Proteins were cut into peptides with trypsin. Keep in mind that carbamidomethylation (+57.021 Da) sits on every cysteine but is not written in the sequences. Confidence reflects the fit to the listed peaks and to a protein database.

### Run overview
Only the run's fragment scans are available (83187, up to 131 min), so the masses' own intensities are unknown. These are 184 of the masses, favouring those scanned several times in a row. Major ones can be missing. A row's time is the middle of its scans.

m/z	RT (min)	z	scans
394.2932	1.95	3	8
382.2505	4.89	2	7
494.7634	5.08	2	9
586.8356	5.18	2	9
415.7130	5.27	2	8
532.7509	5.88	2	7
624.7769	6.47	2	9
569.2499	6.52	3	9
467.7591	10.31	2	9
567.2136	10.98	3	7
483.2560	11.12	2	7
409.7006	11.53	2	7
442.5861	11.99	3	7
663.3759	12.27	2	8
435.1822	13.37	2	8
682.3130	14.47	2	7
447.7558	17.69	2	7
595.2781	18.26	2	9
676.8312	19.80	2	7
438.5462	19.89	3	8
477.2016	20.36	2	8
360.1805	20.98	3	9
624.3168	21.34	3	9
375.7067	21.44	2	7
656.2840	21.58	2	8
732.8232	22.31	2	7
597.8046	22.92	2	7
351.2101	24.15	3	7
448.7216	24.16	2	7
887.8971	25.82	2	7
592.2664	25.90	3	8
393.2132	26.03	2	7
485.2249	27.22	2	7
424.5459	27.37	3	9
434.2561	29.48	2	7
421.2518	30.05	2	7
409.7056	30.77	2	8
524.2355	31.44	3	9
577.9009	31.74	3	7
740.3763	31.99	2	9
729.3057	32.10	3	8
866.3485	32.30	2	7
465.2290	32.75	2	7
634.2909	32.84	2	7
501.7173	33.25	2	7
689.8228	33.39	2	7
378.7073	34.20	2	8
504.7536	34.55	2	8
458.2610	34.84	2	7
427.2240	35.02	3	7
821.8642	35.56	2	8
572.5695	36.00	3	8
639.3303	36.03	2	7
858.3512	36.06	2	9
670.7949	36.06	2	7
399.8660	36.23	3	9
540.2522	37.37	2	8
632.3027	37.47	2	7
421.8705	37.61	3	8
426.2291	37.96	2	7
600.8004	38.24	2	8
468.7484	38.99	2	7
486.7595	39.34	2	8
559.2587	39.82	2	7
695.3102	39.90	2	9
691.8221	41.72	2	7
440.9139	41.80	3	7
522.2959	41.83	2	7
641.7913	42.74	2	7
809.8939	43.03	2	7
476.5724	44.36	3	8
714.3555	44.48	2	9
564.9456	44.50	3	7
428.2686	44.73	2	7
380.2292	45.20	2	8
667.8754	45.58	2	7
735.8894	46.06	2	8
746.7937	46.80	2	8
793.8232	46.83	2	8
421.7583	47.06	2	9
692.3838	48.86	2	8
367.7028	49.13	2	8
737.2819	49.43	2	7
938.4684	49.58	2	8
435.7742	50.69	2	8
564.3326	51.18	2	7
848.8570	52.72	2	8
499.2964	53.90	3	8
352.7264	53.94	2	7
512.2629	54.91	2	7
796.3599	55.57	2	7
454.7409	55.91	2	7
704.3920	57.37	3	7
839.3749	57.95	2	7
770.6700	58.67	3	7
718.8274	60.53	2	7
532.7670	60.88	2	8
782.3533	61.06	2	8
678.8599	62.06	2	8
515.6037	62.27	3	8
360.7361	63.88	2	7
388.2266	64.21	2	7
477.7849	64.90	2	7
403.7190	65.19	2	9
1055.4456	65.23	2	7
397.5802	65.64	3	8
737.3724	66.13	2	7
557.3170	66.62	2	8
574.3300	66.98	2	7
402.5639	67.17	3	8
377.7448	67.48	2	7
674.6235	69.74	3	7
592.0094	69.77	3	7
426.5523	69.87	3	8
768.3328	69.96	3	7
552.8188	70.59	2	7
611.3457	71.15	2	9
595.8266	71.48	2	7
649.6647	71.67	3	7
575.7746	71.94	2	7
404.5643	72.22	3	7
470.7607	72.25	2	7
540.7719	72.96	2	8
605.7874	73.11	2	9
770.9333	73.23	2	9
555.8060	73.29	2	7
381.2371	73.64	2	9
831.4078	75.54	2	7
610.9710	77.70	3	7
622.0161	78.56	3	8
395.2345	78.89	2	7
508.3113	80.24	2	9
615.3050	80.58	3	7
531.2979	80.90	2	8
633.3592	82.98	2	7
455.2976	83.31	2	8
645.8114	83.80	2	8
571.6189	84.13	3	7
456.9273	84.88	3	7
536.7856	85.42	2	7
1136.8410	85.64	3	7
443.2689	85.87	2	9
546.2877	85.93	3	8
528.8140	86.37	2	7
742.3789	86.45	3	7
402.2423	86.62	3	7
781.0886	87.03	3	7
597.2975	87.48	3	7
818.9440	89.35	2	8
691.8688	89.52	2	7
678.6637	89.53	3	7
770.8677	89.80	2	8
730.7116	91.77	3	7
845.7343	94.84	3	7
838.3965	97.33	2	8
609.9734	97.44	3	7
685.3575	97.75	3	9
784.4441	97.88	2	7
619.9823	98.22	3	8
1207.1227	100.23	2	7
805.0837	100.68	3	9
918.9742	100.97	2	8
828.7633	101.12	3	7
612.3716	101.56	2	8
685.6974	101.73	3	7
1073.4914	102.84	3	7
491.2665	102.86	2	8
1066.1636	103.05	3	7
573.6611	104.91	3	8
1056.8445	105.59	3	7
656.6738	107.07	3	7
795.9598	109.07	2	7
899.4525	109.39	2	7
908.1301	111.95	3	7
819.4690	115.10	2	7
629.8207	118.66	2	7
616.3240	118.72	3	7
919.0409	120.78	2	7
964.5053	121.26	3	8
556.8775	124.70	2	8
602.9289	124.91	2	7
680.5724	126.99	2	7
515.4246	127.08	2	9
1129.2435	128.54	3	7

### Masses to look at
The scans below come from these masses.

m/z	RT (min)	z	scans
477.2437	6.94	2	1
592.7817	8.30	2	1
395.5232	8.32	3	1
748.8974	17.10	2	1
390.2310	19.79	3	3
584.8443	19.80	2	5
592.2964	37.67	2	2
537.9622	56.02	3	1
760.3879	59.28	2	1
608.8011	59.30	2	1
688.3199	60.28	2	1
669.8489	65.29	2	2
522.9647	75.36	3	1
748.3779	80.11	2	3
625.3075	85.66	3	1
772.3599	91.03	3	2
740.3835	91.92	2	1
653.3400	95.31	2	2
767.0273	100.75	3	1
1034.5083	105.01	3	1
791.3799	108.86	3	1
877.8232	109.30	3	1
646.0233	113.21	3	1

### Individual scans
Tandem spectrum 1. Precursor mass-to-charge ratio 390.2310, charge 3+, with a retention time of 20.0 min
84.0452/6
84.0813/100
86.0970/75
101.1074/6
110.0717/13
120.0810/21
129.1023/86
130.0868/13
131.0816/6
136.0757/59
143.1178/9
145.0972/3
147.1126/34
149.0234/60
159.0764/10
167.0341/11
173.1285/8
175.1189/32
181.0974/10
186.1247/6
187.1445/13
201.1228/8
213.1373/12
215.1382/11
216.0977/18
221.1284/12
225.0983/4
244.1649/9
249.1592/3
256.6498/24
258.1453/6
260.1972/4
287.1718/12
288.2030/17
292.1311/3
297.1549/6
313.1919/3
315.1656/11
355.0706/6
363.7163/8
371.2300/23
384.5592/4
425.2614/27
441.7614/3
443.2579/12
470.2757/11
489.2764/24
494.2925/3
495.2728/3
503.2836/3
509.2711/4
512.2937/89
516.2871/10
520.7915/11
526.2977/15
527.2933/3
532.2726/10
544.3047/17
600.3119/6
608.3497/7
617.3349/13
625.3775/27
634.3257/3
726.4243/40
Top candidate: KTGGVTISHLR
Estimated confidence: 0.99
Next best: none found
Annotation:
84.0813,imm K-NH3
512.2937,y4
86.0970,imm L/I
726.4243,y6
175.1189,y1
425.2614,y3
625.3775,y5
489.2764,b10-NH3(2+)
256.6498,y4(2+)
371.2300,GVTI internal
216.0977,TGG internal
288.2030,y2
544.3047,b6
526.2977,b6-H2O
110.0717,imm H
187.1445,TI-CO internal
213.1373,y3(2+)
443.2579,b5
287.1718,b3
520.7915,y10(2+)
470.2757,y9(2+)
315.1656,TGGV internal
215.1382,TI internal
159.0764,TG internal
201.1228,VT internal
173.1285,VT-CO internal
363.7163,y6(2+)
608.3497,y5-NH3
258.1453,GVT internal
101.1074,a1
131.0816,TG-CO internal
225.0983,SH internal
384.5592,p-NH3(3+)
441.7614,y8(2+)
495.2728,y4-NH3
313.1919,y5(2+)

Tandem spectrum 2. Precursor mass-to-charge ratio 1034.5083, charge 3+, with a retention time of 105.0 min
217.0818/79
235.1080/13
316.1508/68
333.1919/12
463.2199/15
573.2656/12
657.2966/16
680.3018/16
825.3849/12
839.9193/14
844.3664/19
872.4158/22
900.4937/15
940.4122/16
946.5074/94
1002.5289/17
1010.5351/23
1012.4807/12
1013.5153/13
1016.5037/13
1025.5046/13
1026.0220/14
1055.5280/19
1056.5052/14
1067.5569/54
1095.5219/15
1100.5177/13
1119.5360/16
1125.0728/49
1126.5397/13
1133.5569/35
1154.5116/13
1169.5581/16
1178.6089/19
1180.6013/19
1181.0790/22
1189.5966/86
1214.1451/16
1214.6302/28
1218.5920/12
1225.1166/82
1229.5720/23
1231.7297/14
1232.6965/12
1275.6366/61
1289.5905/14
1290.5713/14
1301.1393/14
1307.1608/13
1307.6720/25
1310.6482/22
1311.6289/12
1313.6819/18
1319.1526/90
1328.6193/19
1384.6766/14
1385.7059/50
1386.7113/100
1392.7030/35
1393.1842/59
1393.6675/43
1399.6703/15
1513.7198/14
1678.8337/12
Top candidate: SEVFSTAEDNQPSVLIQVYQGEREFAR as its M+2 isotope
Estimated confidence: 0.90
Next best: none found
Annotation:
946.5074,y16(2+)
1319.1526,y23(2+)
1189.5966,y20(2+)
1225.1166,y21(2+)
217.0818,b2
316.1508,b3
1275.6366,y22(2+)
1067.5569,y18(2+)
1125.0728,y19(2+)
1010.5351,y17(2+)
1181.0790,y20-NH3(2+)
1310.6482,y23-NH3(2+)
463.2199,b4
235.1080,FS internal

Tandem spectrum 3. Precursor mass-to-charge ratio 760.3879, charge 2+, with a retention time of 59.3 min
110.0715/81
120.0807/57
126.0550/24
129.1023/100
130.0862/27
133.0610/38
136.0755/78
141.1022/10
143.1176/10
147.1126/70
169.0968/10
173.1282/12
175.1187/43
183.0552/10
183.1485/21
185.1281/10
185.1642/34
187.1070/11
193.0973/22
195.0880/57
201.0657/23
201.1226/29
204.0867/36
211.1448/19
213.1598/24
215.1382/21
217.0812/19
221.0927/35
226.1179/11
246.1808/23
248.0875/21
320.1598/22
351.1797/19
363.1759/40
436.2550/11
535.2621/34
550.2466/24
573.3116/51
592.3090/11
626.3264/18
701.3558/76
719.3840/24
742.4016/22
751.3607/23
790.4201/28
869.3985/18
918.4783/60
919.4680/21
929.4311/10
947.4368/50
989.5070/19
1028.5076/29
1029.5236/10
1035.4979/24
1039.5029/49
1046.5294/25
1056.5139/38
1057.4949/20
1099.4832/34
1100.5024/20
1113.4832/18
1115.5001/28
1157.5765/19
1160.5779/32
Top candidate: IVM[Oxidation]NGAGAAAISICR
Estimated confidence: 0.99
Next best: none found
Annotation:
918.4783,y9
175.1187,y1
535.2621,y4
185.1642,a2
1160.5779,y12
790.4201,y7
1046.5294,y11
213.1598,b2
719.3840,y6
989.5070,y10

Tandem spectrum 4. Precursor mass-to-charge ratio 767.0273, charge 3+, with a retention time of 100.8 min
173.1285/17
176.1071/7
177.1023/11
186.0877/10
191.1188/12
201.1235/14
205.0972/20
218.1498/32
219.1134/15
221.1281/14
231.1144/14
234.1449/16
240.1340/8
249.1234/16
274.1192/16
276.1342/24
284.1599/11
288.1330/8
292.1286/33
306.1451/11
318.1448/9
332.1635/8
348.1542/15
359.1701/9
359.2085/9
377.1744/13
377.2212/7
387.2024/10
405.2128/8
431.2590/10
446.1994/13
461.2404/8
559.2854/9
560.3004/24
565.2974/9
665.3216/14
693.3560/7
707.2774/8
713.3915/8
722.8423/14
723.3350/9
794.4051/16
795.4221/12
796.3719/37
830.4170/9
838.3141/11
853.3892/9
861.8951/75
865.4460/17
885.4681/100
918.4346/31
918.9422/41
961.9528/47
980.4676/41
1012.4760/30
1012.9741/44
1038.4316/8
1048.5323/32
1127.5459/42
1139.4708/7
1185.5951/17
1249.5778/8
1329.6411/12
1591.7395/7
Top candidate: AGFTSIMFDGSHYPIDENVAK
Estimated confidence: 0.99
Next best: none found
Annotation:
885.4681,y8
861.8951,y15(2+)
961.9528,y17(2+)
1012.9741,y18(2+)+i
918.9422,y16(2+)+i
796.3719,y14(2+)
218.1498,y2
1048.5323,y9
918.4346,y16(2+)
1012.4760,y18(2+)
276.1342,b3
560.3004,y5
205.0972,GF internal
1185.5951,y10
249.1234,FT internal
221.1281,FT-CO internal
665.3216,y12(2+)
201.1235,y2-NH3
231.1144,FT-H2O internal
722.8423,y13(2+)
446.1994,b5-H2O
1329.6411,y12
177.1023,GF-CO internal
306.1451,GFT internal
431.2590,y4
559.2854,b6-H2O
853.3892,y15-NH3(2+)
359.1701,b4-H2O
288.1330,GFT-H2O internal
332.1635,SIM internal
1591.7395,y14

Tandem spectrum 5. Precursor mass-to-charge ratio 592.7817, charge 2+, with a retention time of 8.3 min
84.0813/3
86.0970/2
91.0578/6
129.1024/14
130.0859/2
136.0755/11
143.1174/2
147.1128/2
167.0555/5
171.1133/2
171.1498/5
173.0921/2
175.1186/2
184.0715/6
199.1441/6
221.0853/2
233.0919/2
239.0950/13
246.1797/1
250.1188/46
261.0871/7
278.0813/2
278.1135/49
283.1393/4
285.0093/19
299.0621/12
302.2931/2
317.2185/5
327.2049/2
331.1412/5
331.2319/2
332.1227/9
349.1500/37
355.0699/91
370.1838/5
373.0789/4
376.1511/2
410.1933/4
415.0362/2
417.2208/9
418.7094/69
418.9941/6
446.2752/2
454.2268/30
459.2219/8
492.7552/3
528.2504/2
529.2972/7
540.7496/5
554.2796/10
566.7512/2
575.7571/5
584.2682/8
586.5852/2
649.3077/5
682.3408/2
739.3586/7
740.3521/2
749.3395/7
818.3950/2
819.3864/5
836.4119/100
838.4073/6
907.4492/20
Top candidate: NYAPGQHGQGR
Estimated confidence: 0.99
Next best: none found
Annotation:
836.4119,y8
418.7094,y8(2+)
278.1135,b2
250.1188,a2
349.1500,b3
454.2268,y9(2+)
907.4492,y9
136.0755,imm Y
554.2796,y5
332.1227,b3-NH3
417.2208,y4
584.2682,p-NH3(2+)
739.3586,y7
261.0871,b2-NH3
370.1838,y7(2+)
819.3864,y8-NH3
331.1412,b3-H2O
283.1393,PGQ internal
410.1933,y8-NH3(2+)
175.1186,y1
682.3408,y6

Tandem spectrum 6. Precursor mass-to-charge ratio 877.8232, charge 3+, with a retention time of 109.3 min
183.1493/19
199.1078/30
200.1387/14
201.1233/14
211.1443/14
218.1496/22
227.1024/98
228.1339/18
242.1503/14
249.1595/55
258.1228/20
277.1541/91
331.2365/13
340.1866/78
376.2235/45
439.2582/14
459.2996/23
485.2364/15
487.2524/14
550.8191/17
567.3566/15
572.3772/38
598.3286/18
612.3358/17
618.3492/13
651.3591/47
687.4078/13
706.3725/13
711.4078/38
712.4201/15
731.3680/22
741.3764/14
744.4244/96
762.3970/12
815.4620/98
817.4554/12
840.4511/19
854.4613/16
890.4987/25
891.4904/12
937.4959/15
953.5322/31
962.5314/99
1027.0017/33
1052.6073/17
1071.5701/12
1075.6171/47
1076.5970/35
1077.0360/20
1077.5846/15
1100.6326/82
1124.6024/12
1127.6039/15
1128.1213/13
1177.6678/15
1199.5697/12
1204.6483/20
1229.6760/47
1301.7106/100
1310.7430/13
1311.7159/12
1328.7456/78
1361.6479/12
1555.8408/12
Top candidate: LYVLEGSKPIEVPELFAGDIGAIAK as its M+2 isotope
Estimated confidence: 0.99
Next best: none found
Annotation:
1301.7106,y13
962.5314,y10
227.1024,PE internal
815.4620,y9
744.4244,y8
277.1541,b2
1100.6326,b10
340.1866,PIE internal
1328.7456,b12
249.1595,a2
1075.6171,y11
1229.6760,b11
651.3591,y13(2+)
376.2235,b3
572.3772,y6
199.1078,PE-CO internal
890.4987,b8
218.1496,y2
1204.6483,y12
183.1493,PI-CO internal
550.8191,b10(2+)
211.1443,PI internal
201.1233,y2-NH3
487.2524,PELF internal
242.1503,IGA internal
439.2582,PIEV internal
200.1387,y2-H2O
1310.7430,b12-H2O
331.2365,y3
618.3492,b5
687.4078,y7
762.3970,b7
1311.7159,b12-NH3

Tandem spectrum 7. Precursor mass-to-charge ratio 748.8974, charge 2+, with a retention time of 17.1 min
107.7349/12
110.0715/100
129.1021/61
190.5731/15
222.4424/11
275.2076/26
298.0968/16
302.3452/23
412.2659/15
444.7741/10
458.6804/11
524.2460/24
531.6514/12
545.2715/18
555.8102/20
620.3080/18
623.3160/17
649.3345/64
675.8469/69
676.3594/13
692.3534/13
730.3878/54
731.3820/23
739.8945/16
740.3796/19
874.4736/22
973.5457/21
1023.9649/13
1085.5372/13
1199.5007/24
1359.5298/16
Top candidate: ISGEHVEVYAHKK
Estimated confidence: 0.99
Next best: none found
Annotation:
110.0715,imm H
675.8469,b12(2+)
129.1021,y1-H2O
275.2076,y2
524.2460,b5
874.4736,y7
973.5457,y8
555.8102,y9(2+)
740.3796,p-NH3(2+)
623.3160,b6
739.8945,p-H2O(2+)
412.2659,y3
1085.5372,b10
692.3534,y12(2+)

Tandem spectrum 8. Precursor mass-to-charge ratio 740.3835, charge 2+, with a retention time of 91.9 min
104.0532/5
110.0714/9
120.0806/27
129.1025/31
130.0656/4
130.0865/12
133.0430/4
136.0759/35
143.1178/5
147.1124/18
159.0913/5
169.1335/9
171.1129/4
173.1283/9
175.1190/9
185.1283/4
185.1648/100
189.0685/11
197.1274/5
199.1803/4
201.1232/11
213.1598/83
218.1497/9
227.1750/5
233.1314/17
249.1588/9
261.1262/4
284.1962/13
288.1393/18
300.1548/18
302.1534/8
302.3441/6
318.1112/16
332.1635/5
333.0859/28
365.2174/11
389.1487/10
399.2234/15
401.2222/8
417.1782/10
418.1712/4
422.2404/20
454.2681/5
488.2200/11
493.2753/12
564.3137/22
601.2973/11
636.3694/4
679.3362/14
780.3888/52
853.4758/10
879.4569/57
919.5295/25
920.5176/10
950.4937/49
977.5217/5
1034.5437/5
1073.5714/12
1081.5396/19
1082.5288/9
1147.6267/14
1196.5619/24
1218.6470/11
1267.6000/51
Top candidate: VLADMAVTDAAGFAK
Estimated confidence: 0.90
Next best: none found
Annotation:
185.1648,a2
213.1598,b2
879.4569,y9
780.3888,y8
1267.6000,y13
950.4937,y10
129.1025,y1-H2O
120.0806,imm F
1196.5619,y12
564.3137,y6
422.2404,y4
1081.5396,y11
300.1548,LAD internal
147.1124,y1
318.1112,ADM internal
399.2234,b4
679.3362,y7
284.1962,b3
130.0865,y1-NH3
493.2753,y5
601.2973,b6
365.2174,y3
201.1232,y2-NH3
389.1487,ADMA internal
417.1782,DMAV internal
218.1497,y2
302.1534,MAV internal
104.0532,imm M
143.1178,AV-CO internal
171.1129,AV internal
185.1283,LA internal

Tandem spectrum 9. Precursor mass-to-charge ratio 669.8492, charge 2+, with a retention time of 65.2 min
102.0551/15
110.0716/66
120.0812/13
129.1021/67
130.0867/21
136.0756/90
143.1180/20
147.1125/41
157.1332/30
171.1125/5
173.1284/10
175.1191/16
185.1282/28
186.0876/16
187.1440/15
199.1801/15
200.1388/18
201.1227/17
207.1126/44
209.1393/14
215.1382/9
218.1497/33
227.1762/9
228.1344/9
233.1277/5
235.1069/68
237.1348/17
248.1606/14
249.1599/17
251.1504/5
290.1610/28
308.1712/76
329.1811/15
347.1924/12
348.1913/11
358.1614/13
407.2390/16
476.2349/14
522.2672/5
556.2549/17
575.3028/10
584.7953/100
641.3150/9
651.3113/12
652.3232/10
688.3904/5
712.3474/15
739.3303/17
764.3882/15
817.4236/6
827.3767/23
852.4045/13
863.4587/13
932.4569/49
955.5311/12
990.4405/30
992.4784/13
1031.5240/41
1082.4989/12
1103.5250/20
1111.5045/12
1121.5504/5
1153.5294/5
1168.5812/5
Top candidate: GIHVDELVEEAK
Estimated confidence: 0.99
Next best: none found
Annotation:
584.7953,y10(2+)
308.1712,b3
129.1021,y1-H2O
110.0716,imm H
932.4569,y8
147.1125,y1
1031.5240,y9
218.1497,y2
290.1610,b3-H2O
130.0867,y1-NH3
143.1180,a2
200.1388,y2-H2O
201.1227,y2-NH3
237.1348,HV internal
407.2390,b4
102.0551,imm E
329.1811,y3-H2O
764.3882,b7
209.1393,HV-CO internal
476.2349,y4
863.4587,b8
358.1614,DEL internal
347.1924,y3
651.3113,b6
575.3028,y5
817.4236,y7
171.1125,b2
1168.5812,y10
688.3904,y6
1121.5504,b10
522.2672,b5
251.1504,IH internal

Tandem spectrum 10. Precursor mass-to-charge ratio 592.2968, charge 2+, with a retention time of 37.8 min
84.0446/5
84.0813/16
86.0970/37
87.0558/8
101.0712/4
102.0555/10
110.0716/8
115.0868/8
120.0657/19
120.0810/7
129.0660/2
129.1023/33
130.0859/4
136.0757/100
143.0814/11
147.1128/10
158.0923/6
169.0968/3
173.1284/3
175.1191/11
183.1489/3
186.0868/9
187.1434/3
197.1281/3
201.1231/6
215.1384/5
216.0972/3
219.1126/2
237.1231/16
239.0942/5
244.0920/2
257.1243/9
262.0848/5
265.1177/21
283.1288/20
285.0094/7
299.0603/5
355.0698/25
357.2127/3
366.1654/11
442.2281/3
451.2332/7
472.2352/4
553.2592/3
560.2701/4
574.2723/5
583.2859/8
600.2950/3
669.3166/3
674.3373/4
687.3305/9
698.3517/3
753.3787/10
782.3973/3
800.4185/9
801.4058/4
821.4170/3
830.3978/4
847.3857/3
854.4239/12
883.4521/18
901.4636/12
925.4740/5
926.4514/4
Top candidate: KVEDQSITYT
Estimated confidence: 0.99
Next best: none found
Annotation:
136.0757,imm Y
86.0970,imm L/I
265.1177,y2-H2O
283.1288,y2
120.0657,y1
883.4521,b8-H2O
84.0813,imm K-NH3
901.4636,b8
366.1654,y3-H2O
102.0555,y1-H2O
800.4185,b7
687.3305,b6
583.2859,p-H2O(2+)
451.2332,b8(2+)
201.1231,SI internal
215.1384,IT internal
84.0446,imm E-H2O
101.0712,imm Q
472.2352,b4
216.0972,QS internal
669.3166,b6-H2O
357.2127,b3
782.3973,b7-H2O
442.2281,b8-H2O(2+)
187.1434,IT-CO internal
173.1284,SI-CO internal
600.2950,b5
197.1281,IT-H2O internal
244.0920,DQ internal

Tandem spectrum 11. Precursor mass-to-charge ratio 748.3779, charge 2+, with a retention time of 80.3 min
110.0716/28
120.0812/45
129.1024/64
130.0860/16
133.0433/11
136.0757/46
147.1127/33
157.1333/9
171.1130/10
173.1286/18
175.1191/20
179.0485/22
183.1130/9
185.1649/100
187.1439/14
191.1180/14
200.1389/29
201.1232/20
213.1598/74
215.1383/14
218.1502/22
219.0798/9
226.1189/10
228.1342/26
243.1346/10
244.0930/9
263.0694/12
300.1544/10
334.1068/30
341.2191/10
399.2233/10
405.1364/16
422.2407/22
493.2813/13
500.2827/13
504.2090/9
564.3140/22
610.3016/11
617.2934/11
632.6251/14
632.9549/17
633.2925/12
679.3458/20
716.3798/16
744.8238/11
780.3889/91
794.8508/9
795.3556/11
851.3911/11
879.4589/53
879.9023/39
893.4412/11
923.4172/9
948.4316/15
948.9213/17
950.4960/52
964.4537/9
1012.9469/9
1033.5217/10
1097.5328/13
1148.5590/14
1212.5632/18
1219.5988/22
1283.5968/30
Relative to scan 8, this peptide measures about 15.99 Da heavier. Recurring here: scan 8's y2, y4, y5, y6, y7, y8, y9 and y10. Shifted by that mass: scan 8's b6 to 617.2934, y11 to 1097.5328, y12 to 1212.5632, y13 to 1283.5968.
Top candidate: VLADM[Oxidation]AVTDAAGFAK
Estimated confidence: 0.99
Next best: none found
Annotation:
185.1649,a2
780.3889,y8
213.1598,b2
129.1024,y1-H2O
879.4589,y9
950.4960,y10
120.0812,imm F
147.1127,y1
1283.5968,y13
334.1068,ADM[Oxidation] internal
200.1389,y2-H2O
1219.5988,y13-CH4SO
564.3140,y6
218.1502,y2
422.2407,y4
679.3458,y7
201.1232,y2-NH3
1212.5632,y12
716.3798,p-CH4SO(2+)
130.0860,y1-NH3
1148.5590,y12-CH4SO
493.2813,y5
1097.5328,y11
633.2925,y13-H2O(2+)
263.0694,DM[Oxidation] internal
617.2934,b6
399.2233,b4
300.1544,LAD internal
171.1130,AV internal
219.0798,M[Oxidation]A internal

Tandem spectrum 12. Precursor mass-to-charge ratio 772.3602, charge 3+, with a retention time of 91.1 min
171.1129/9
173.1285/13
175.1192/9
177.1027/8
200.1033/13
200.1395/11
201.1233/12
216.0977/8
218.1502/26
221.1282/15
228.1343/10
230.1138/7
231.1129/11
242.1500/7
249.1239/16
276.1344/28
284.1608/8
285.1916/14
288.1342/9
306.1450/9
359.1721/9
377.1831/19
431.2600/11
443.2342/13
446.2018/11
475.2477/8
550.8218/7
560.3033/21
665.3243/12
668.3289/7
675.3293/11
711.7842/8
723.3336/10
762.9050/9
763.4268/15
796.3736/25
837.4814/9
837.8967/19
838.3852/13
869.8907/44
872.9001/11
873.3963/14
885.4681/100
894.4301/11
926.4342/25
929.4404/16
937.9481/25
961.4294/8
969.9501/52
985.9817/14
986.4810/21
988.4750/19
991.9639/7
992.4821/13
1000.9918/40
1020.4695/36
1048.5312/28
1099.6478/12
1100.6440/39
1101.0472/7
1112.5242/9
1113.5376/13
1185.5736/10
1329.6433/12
Compared with scan 4, this peptide measures about 16.00 Da heavier. The peaks in common include scan 4's y2, y4, y5, y8, y9, y12, y12(2+) and y14(2+). Shifted by that mass, divided by the ion's charge: scan 4's y15(2+) to 869.8907, y16(2+) to 926.4342, y17(2+) to 969.9501, y18(2+) to 1020.4695.
Top candidate: AGFTSIM[Oxidation]FDGSHYPIDENVAK
Estimated confidence: 0.99
Next best: none found
Annotation:
885.4681,y8
969.9501,y17(2+)
869.8907,y15(2+)
1020.4695,y18(2+)
1048.5312,y9
276.1344,b3
218.1502,y2
796.3736,y14(2+)
926.4342,y16(2+)
937.9481,y17-CH4SO(2+)
560.3033,y5
837.8967,y15-CH4SO(2+)
988.4750,y18-CH4SO(2+)
377.1831,b4
249.1239,FT internal
221.1282,FT-CO internal
443.2342,y8(2+)
201.1233,y2-NH3
665.3243,y12(2+)
1329.6433,y12
431.2600,y4
200.1395,y2-H2O
446.2018,b5-H2O
231.1129,FT-H2O internal
675.3293,y6
894.4301,y16-CH4SO(2+)
306.1450,GFT internal
359.1721,b4-H2O
171.1129,VA internal
288.1342,GFT-H2O internal
961.4294,y17-NH3(2+)
668.3289,PIDENV internal

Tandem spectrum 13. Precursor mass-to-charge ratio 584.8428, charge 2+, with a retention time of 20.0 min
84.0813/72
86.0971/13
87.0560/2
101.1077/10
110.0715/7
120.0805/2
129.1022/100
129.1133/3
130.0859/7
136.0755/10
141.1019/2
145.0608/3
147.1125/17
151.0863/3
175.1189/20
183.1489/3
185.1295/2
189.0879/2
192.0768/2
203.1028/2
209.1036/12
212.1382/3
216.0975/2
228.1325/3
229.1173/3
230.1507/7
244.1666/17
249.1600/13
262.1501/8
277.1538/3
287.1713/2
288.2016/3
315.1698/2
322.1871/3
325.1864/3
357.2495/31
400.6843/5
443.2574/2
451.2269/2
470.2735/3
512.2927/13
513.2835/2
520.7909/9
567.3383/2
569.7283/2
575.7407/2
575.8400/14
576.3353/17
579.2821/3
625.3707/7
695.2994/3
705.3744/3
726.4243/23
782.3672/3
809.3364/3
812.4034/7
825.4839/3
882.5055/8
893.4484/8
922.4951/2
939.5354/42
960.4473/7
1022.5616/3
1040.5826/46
Same neutral mass as scan 1, in a different charge state and at about the same time. Shared peaks include scan 1's b5, y1, y2, y4, y5, y6, y9(2+) and y10(2+).
Top candidate: KTGGVTISHLR
Estimated confidence: 0.99
Next best: none found
Annotation:
84.0813,imm K-NH3
1040.5826,y10
939.5354,y9
726.4243,y6
175.1189,y1
576.3353,p-NH3(2+)
575.8400,p-H2O(2+)
86.0971,imm L/I
512.2927,y4
101.1077,a1
520.7909,y10(2+)
882.5055,y8
110.0715,imm H
230.1507,b2
625.3707,y5
129.1133,imm R
470.2735,y9(2+)
825.4839,y7
288.2016,y2
1022.5616,y10-H2O
212.1382,b2-H2O
922.4951,y9-NH3
287.1713,b3
443.2574,b5
216.0975,TGG internal

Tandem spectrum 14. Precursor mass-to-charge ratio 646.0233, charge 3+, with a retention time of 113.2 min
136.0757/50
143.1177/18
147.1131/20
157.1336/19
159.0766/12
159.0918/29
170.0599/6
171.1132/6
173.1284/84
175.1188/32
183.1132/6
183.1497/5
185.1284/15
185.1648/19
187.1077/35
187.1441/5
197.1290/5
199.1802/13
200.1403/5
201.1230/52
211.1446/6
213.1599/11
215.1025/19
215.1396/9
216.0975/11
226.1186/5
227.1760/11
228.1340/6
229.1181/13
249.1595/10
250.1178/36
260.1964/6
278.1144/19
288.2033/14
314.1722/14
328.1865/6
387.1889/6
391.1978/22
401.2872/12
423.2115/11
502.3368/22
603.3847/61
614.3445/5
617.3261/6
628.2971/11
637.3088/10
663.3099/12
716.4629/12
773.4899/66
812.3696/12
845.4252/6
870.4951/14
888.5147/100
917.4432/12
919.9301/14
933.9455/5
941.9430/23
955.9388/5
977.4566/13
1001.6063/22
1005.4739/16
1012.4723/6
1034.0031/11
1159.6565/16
Top candidate: NYINTGISAIDGLTTLIR as its M+1 isotope
Estimated confidence: 0.99
Next best: none found
Annotation:
888.5147,y8
173.1284,IS-CO internal
773.4899,y7
603.3847,y5
201.1230,IS internal
136.0757,imm Y
250.1178,a2
175.1188,y1
502.3368,y4
1001.6063,y9
391.1978,b3
157.1336,AI-CO internal
278.1144,b2
143.1177,GI-CO internal
1159.6565,y11
185.1284,AI internal
870.4951,y8-H2O
288.2033,y2
199.1802,LI-CO internal
229.1181,ID internal
663.3099,b6
917.4432,b9-NH3
716.4629,y6
159.0766,TG internal
401.2872,y3
227.1760,LI internal
216.0975,NT internal
215.1396,LT internal
845.4252,b8-H2O
228.1340,IN internal
171.1132,GI internal
183.1132,IS-H2O internal
387.1889,SAID internal
187.1441,LT-CO internal
200.1403,IN-CO internal
197.1290,LT-H2O internal

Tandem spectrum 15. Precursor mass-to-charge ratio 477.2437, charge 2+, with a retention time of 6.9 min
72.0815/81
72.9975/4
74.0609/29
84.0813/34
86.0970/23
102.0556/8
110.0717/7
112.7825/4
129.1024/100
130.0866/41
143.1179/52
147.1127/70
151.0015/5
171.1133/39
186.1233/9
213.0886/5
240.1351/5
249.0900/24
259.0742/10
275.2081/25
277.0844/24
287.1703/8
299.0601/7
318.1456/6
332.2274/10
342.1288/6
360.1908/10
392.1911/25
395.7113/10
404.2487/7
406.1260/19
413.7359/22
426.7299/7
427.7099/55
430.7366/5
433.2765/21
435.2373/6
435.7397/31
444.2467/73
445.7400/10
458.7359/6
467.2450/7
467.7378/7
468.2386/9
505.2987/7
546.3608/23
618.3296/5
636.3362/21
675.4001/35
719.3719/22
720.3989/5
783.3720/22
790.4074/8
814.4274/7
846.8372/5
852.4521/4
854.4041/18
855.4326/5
Top candidate: VAM[Oxidation]MTEKK
Estimated confidence: 0.99
Next best: none found
Annotation:
129.1024,y1-H2O
72.0815,imm V
147.1127,y1
427.7099,y7(2+)
143.1179,a2
130.0866,y1-NH3
171.1133,b2
84.0813,imm K-NH3
74.0609,imm T
275.2081,y2
392.1911,y6(2+)
783.3720,y6
719.3719,y6-CH4SO
636.3362,y5
854.4041,y7
360.1908,y6-CH4SO(2+)
395.7113,y7-CH4SO(2+)
468.2386,p-H2O(2+)
790.4074,y7-CH4SO
102.0556,imm E
505.2987,y4
404.2487,y3
318.1456,b3
618.3296,y5-H2O

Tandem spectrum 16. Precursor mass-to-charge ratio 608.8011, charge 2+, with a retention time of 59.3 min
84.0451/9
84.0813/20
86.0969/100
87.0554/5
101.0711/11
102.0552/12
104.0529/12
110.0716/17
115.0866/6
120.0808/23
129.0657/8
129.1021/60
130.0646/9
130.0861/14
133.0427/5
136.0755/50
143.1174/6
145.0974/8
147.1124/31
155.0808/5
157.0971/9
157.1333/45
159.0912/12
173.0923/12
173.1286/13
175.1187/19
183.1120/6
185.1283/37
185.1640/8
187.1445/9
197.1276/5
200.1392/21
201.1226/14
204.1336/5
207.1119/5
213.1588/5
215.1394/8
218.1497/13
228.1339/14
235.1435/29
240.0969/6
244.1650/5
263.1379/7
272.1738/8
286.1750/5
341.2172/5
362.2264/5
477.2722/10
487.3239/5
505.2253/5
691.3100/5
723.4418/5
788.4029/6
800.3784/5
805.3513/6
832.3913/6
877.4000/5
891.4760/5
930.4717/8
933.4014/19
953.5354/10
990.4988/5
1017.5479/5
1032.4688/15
Top candidate: AIVGANWGDEGK
Estimated confidence: 0.99
Next best: none found
Annotation:
86.0969,imm L/I
129.1021,y1-H2O
157.1333,a2
185.1283,b2
147.1124,y1
84.0813,imm K-NH3
933.4014,y9
1032.4688,y10
130.0861,y1-NH3
228.1339,VGA internal
159.0912,imm W
102.0552,imm E
84.0451,imm E-H2O
805.3513,y7
505.2253,y5
691.3100,y6
341.2172,b4
87.0554,imm N
204.1336,y2

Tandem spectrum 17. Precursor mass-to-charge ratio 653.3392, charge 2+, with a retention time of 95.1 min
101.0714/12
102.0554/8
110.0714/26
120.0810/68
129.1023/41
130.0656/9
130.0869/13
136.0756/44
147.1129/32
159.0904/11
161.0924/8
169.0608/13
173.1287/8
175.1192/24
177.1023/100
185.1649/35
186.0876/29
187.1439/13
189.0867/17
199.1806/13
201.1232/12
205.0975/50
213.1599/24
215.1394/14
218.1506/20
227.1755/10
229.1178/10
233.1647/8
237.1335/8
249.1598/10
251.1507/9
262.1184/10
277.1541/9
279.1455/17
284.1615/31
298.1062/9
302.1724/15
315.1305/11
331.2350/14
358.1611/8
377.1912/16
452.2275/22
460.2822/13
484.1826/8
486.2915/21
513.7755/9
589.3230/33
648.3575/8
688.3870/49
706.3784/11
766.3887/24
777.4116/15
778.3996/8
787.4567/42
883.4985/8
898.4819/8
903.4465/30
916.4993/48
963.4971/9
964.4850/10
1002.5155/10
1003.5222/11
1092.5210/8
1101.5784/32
Top candidate: GFGQEVVEELAK
Estimated confidence: 0.98
Next best: none found
Annotation:
177.1023,a2
120.0810,imm F
205.0975,b2
688.3870,y6
916.4993,y8
787.4567,y7
129.1023,y1-H2O
589.3230,y5
1101.5784,y10
147.1129,y1
186.0876,GQ internal
218.1506,y2
331.2350,y3
130.0869,y1-NH3
460.2822,y4
201.1232,y2-NH3
101.0714,imm Q
315.1305,GQE internal
229.1178,EV internal
262.1184,b3
513.7755,y9-H2O(2+)
898.4819,y8-H2O
102.0554,imm E
358.1611,VEE internal

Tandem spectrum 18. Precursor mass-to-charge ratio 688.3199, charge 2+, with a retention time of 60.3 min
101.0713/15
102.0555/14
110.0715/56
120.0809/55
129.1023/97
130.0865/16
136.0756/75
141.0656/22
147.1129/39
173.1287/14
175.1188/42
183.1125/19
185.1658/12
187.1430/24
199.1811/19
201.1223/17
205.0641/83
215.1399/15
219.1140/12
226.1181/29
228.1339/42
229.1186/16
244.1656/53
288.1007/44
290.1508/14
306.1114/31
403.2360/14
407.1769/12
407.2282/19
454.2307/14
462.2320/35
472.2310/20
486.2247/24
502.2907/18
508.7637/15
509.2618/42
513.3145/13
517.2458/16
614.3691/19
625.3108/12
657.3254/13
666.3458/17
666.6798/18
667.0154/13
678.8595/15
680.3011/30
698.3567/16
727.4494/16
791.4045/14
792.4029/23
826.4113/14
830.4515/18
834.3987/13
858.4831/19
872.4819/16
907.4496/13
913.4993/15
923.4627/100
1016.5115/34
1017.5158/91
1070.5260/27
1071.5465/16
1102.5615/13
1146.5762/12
Top candidate: M[Oxidation]GTFPQYQYPK
Estimated confidence: 0.99
Next best: none found
Annotation:
923.4627,y7
129.1023,y1-H2O
205.0641,b2
136.0756,imm Y
120.0809,imm F
244.1656,y2
288.1007,b3-H2O
147.1129,y1
462.2320,y7(2+)
306.1114,b3
680.3011,PQYQY internal
1070.5260,y8
141.0656,b2-CH4SO
407.2282,y3
130.0865,y1-NH3
698.3567,y5
101.0713,imm Q
826.4113,y6

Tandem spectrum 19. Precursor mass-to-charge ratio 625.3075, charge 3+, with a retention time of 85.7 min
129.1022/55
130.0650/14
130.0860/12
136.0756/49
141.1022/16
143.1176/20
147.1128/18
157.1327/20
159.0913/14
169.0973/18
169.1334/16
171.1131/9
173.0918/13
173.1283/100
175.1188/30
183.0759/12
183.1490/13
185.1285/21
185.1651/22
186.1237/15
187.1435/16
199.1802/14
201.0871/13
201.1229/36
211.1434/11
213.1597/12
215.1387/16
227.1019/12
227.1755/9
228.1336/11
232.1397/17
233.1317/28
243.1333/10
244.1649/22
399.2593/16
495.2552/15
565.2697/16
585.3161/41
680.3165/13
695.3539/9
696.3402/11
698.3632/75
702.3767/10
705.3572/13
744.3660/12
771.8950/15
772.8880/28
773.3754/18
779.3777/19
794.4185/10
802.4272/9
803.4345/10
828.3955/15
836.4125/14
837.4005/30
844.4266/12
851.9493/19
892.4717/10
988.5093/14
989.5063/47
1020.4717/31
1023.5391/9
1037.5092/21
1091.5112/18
Top candidate: SLEGPWIAPKDDAFDGR
Estimated confidence: 0.99
Next best: none found
Annotation:
173.1283,a2
201.1229,b2
1020.4717,y9
837.4005,y15(2+)
175.1188,y1
1091.5112,y10
232.1397,y2
565.2697,y5
828.3955,y15-H2O(2+)
159.0913,imm W
744.3660,y13(2+)

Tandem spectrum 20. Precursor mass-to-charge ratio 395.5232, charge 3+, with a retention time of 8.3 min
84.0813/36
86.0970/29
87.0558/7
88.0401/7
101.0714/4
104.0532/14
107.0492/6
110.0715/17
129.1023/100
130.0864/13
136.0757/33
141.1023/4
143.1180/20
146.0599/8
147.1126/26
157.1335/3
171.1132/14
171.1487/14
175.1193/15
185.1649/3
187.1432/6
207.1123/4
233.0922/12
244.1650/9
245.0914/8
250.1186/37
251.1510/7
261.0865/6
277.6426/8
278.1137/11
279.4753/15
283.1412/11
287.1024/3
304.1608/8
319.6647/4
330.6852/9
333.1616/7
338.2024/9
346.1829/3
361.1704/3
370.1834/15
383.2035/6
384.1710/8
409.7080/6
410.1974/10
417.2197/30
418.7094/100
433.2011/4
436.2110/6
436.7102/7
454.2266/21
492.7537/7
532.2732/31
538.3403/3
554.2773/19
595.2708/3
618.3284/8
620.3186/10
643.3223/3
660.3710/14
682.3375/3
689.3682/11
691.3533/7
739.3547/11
Same neutral mass as scan 5, at another charge and at about the same time. Shared peaks include scan 5's y1, y4, y5, y6, y7, y7(2+), y8(2+) and y9(2+).
Top candidate: NYAPGQHGQGR
Estimated confidence: 0.99
Next best: none found
Annotation:
418.7094,y8(2+)
250.1186,a2
136.0757,imm Y
417.2197,y4
454.2266,y9(2+)
554.2773,y5
110.0715,imm H
370.1834,y7(2+)
279.4753,y8(3+)
175.1193,y1
739.3547,y7
278.1137,b2
283.1412,PGQ internal
410.1974,y8-NH3(2+)
277.6426,y5(2+)
87.0558,a1
333.1616,y6-NH3(2+)
261.0865,b2-NH3
101.0714,imm Q
682.3375,y6

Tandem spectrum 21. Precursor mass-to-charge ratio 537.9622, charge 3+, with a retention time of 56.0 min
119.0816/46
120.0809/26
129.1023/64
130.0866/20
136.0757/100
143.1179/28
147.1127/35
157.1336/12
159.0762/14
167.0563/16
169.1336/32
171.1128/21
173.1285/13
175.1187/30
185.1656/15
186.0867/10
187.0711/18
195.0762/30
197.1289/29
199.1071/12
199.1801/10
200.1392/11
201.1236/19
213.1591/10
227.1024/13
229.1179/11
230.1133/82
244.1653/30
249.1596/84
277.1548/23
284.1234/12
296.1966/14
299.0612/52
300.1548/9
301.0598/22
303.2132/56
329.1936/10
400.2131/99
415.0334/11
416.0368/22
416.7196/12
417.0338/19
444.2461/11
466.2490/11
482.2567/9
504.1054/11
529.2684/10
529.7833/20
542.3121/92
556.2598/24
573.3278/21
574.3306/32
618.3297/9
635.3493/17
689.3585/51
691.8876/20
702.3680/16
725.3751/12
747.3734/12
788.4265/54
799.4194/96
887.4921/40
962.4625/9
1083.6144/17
Top candidate: TQLGEPVVVDGVDKR
Estimated confidence: 0.99
Next best: none found
Annotation:
400.2131,b4
542.3121,y10(2+)
230.1133,b2
303.2132,y2
788.4265,y7
689.3585,y6
887.4921,y8
574.3306,y5
175.1187,y1
691.8876,y13(2+)
1083.6144,y10
635.3493,y12(2+)
296.1966,PVV internal
284.1234,GEP internal
725.3751,b7
444.2461,y8(2+)
529.2684,b5
300.1548,LGE internal

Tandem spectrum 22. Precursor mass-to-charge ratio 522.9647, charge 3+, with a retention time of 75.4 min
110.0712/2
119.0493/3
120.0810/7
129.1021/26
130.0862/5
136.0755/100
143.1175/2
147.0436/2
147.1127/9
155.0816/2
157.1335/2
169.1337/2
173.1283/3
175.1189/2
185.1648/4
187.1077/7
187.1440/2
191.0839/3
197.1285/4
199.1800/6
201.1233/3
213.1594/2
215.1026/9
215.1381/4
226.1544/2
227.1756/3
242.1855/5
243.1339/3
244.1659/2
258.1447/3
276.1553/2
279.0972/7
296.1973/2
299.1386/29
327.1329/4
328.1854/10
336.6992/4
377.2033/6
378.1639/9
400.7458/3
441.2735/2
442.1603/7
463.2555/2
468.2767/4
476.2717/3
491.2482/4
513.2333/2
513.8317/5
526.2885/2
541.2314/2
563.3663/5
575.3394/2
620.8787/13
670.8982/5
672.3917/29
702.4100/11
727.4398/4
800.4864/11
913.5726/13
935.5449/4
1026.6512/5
Top candidate: YYDVILKPVVTEK
Estimated confidence: 0.99
Next best: none found
Annotation:
136.0755,imm Y
299.1386,a2
672.3917,y6
129.1021,y1-H2O
913.5726,y8
620.8787,y11(2+)
800.4864,y7
702.4100,y12(2+)
328.1854,y6-NH3(2+)
147.1127,y1
215.1026,DV internal
378.1639,YDV internal
442.1603,b3
279.0972,YD internal
187.1077,DV-CO internal
199.1800,IL-CO internal
377.2033,y3
1026.6512,y9
513.8317,y9(2+)
130.0862,y1-NH3
563.3663,y10(2+)
242.1855,LK internal
491.2482,YDVI internal
336.6992,y6(2+)
185.1648,VI-CO internal
197.1285,PV internal
327.1329,b2
201.1233,VT internal
476.2717,y4
258.1447,y2-H2O
400.7458,y7(2+)
173.1283,VT-CO internal
227.1756,IL internal
213.1594,VI internal
526.2885,PVVTE internal
513.2333,a4
575.3394,y5
541.2314,b4
276.1553,y2
441.2735,DVIL internal
169.1337,PV-CO internal
296.1973,PVV internal
226.1544,KP internal

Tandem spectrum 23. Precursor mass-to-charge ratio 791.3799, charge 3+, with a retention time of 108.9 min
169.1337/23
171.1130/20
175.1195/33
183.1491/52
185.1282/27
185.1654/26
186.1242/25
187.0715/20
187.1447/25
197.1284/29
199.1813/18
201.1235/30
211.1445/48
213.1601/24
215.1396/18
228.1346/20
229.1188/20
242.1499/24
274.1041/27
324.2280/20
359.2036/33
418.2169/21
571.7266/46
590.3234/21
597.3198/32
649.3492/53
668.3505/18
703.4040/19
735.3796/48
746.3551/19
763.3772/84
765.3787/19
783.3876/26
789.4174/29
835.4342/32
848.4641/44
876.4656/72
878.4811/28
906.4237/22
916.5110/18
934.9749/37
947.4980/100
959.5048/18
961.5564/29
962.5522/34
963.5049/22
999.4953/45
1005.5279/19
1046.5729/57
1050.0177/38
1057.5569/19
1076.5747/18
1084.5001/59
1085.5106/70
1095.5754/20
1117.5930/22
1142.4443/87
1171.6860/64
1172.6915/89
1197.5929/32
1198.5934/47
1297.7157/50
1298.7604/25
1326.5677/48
Top candidate: SGETEDTTIADLAVALNTCQIK with a sodium ion in place of a proton (+21.982 Da); the site is not settled
Estimated confidence: 0.40
Next best: none found
Annotation:
947.4980,y8
1142.4443,b11
763.3772,y6
876.4656,y7
1046.5729,y9
1326.5677,b13
999.4953,y18(2+)
1050.0177,y19(2+)
934.9749,y17(2+)
274.1041,b3
242.1499,AVA internal
746.3551,y6-NH3

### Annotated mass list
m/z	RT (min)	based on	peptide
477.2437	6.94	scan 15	VAM[Oxidation]MTEKK
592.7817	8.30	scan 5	NYAPGQHGQGR
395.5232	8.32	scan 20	NYAPGQHGQGR
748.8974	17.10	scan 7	ISGEHVEVYAHKK
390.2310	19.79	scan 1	KTGGVTISHLR
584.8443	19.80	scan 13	KTGGVTISHLR
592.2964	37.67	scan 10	KVEDQSITYT
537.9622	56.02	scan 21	TQLGEPVVVDGVDKR
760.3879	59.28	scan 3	IVM[Oxidation]NGAGAAAISICR
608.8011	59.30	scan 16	AIVGANWGDEGK
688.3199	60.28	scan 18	M[Oxidation]GTFPQYQYPK
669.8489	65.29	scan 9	GIHVDELVEEAK
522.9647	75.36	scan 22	YYDVILKPVVTEK
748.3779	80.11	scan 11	VLADM[Oxidation]AVTDAAGFAK
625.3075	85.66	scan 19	SLEGPWIAPKDDAFDGR
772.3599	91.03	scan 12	AGFTSIM[Oxidation]FDGSHYPIDENVAK
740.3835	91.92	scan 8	VLADMAVTDAAGFAK
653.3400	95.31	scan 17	GFGQEVVEELAK
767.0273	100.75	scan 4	AGFTSIMFDGSHYPIDENVAK
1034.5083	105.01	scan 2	SEVFSTAEDNQPSVLIQVYQGEREFAR as its M+2 isotope
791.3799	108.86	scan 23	SGETEDTTIADLAVALNTCQIK + a sodium ion in place of a proton (+21.982 Da) (site open) (only a guess)
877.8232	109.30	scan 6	LYVLEGSKPIEVPELFAGDIGAIAK as its M+2 isotope
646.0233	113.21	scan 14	NYINTGISAIDGLTTLIR as its M+1 isotope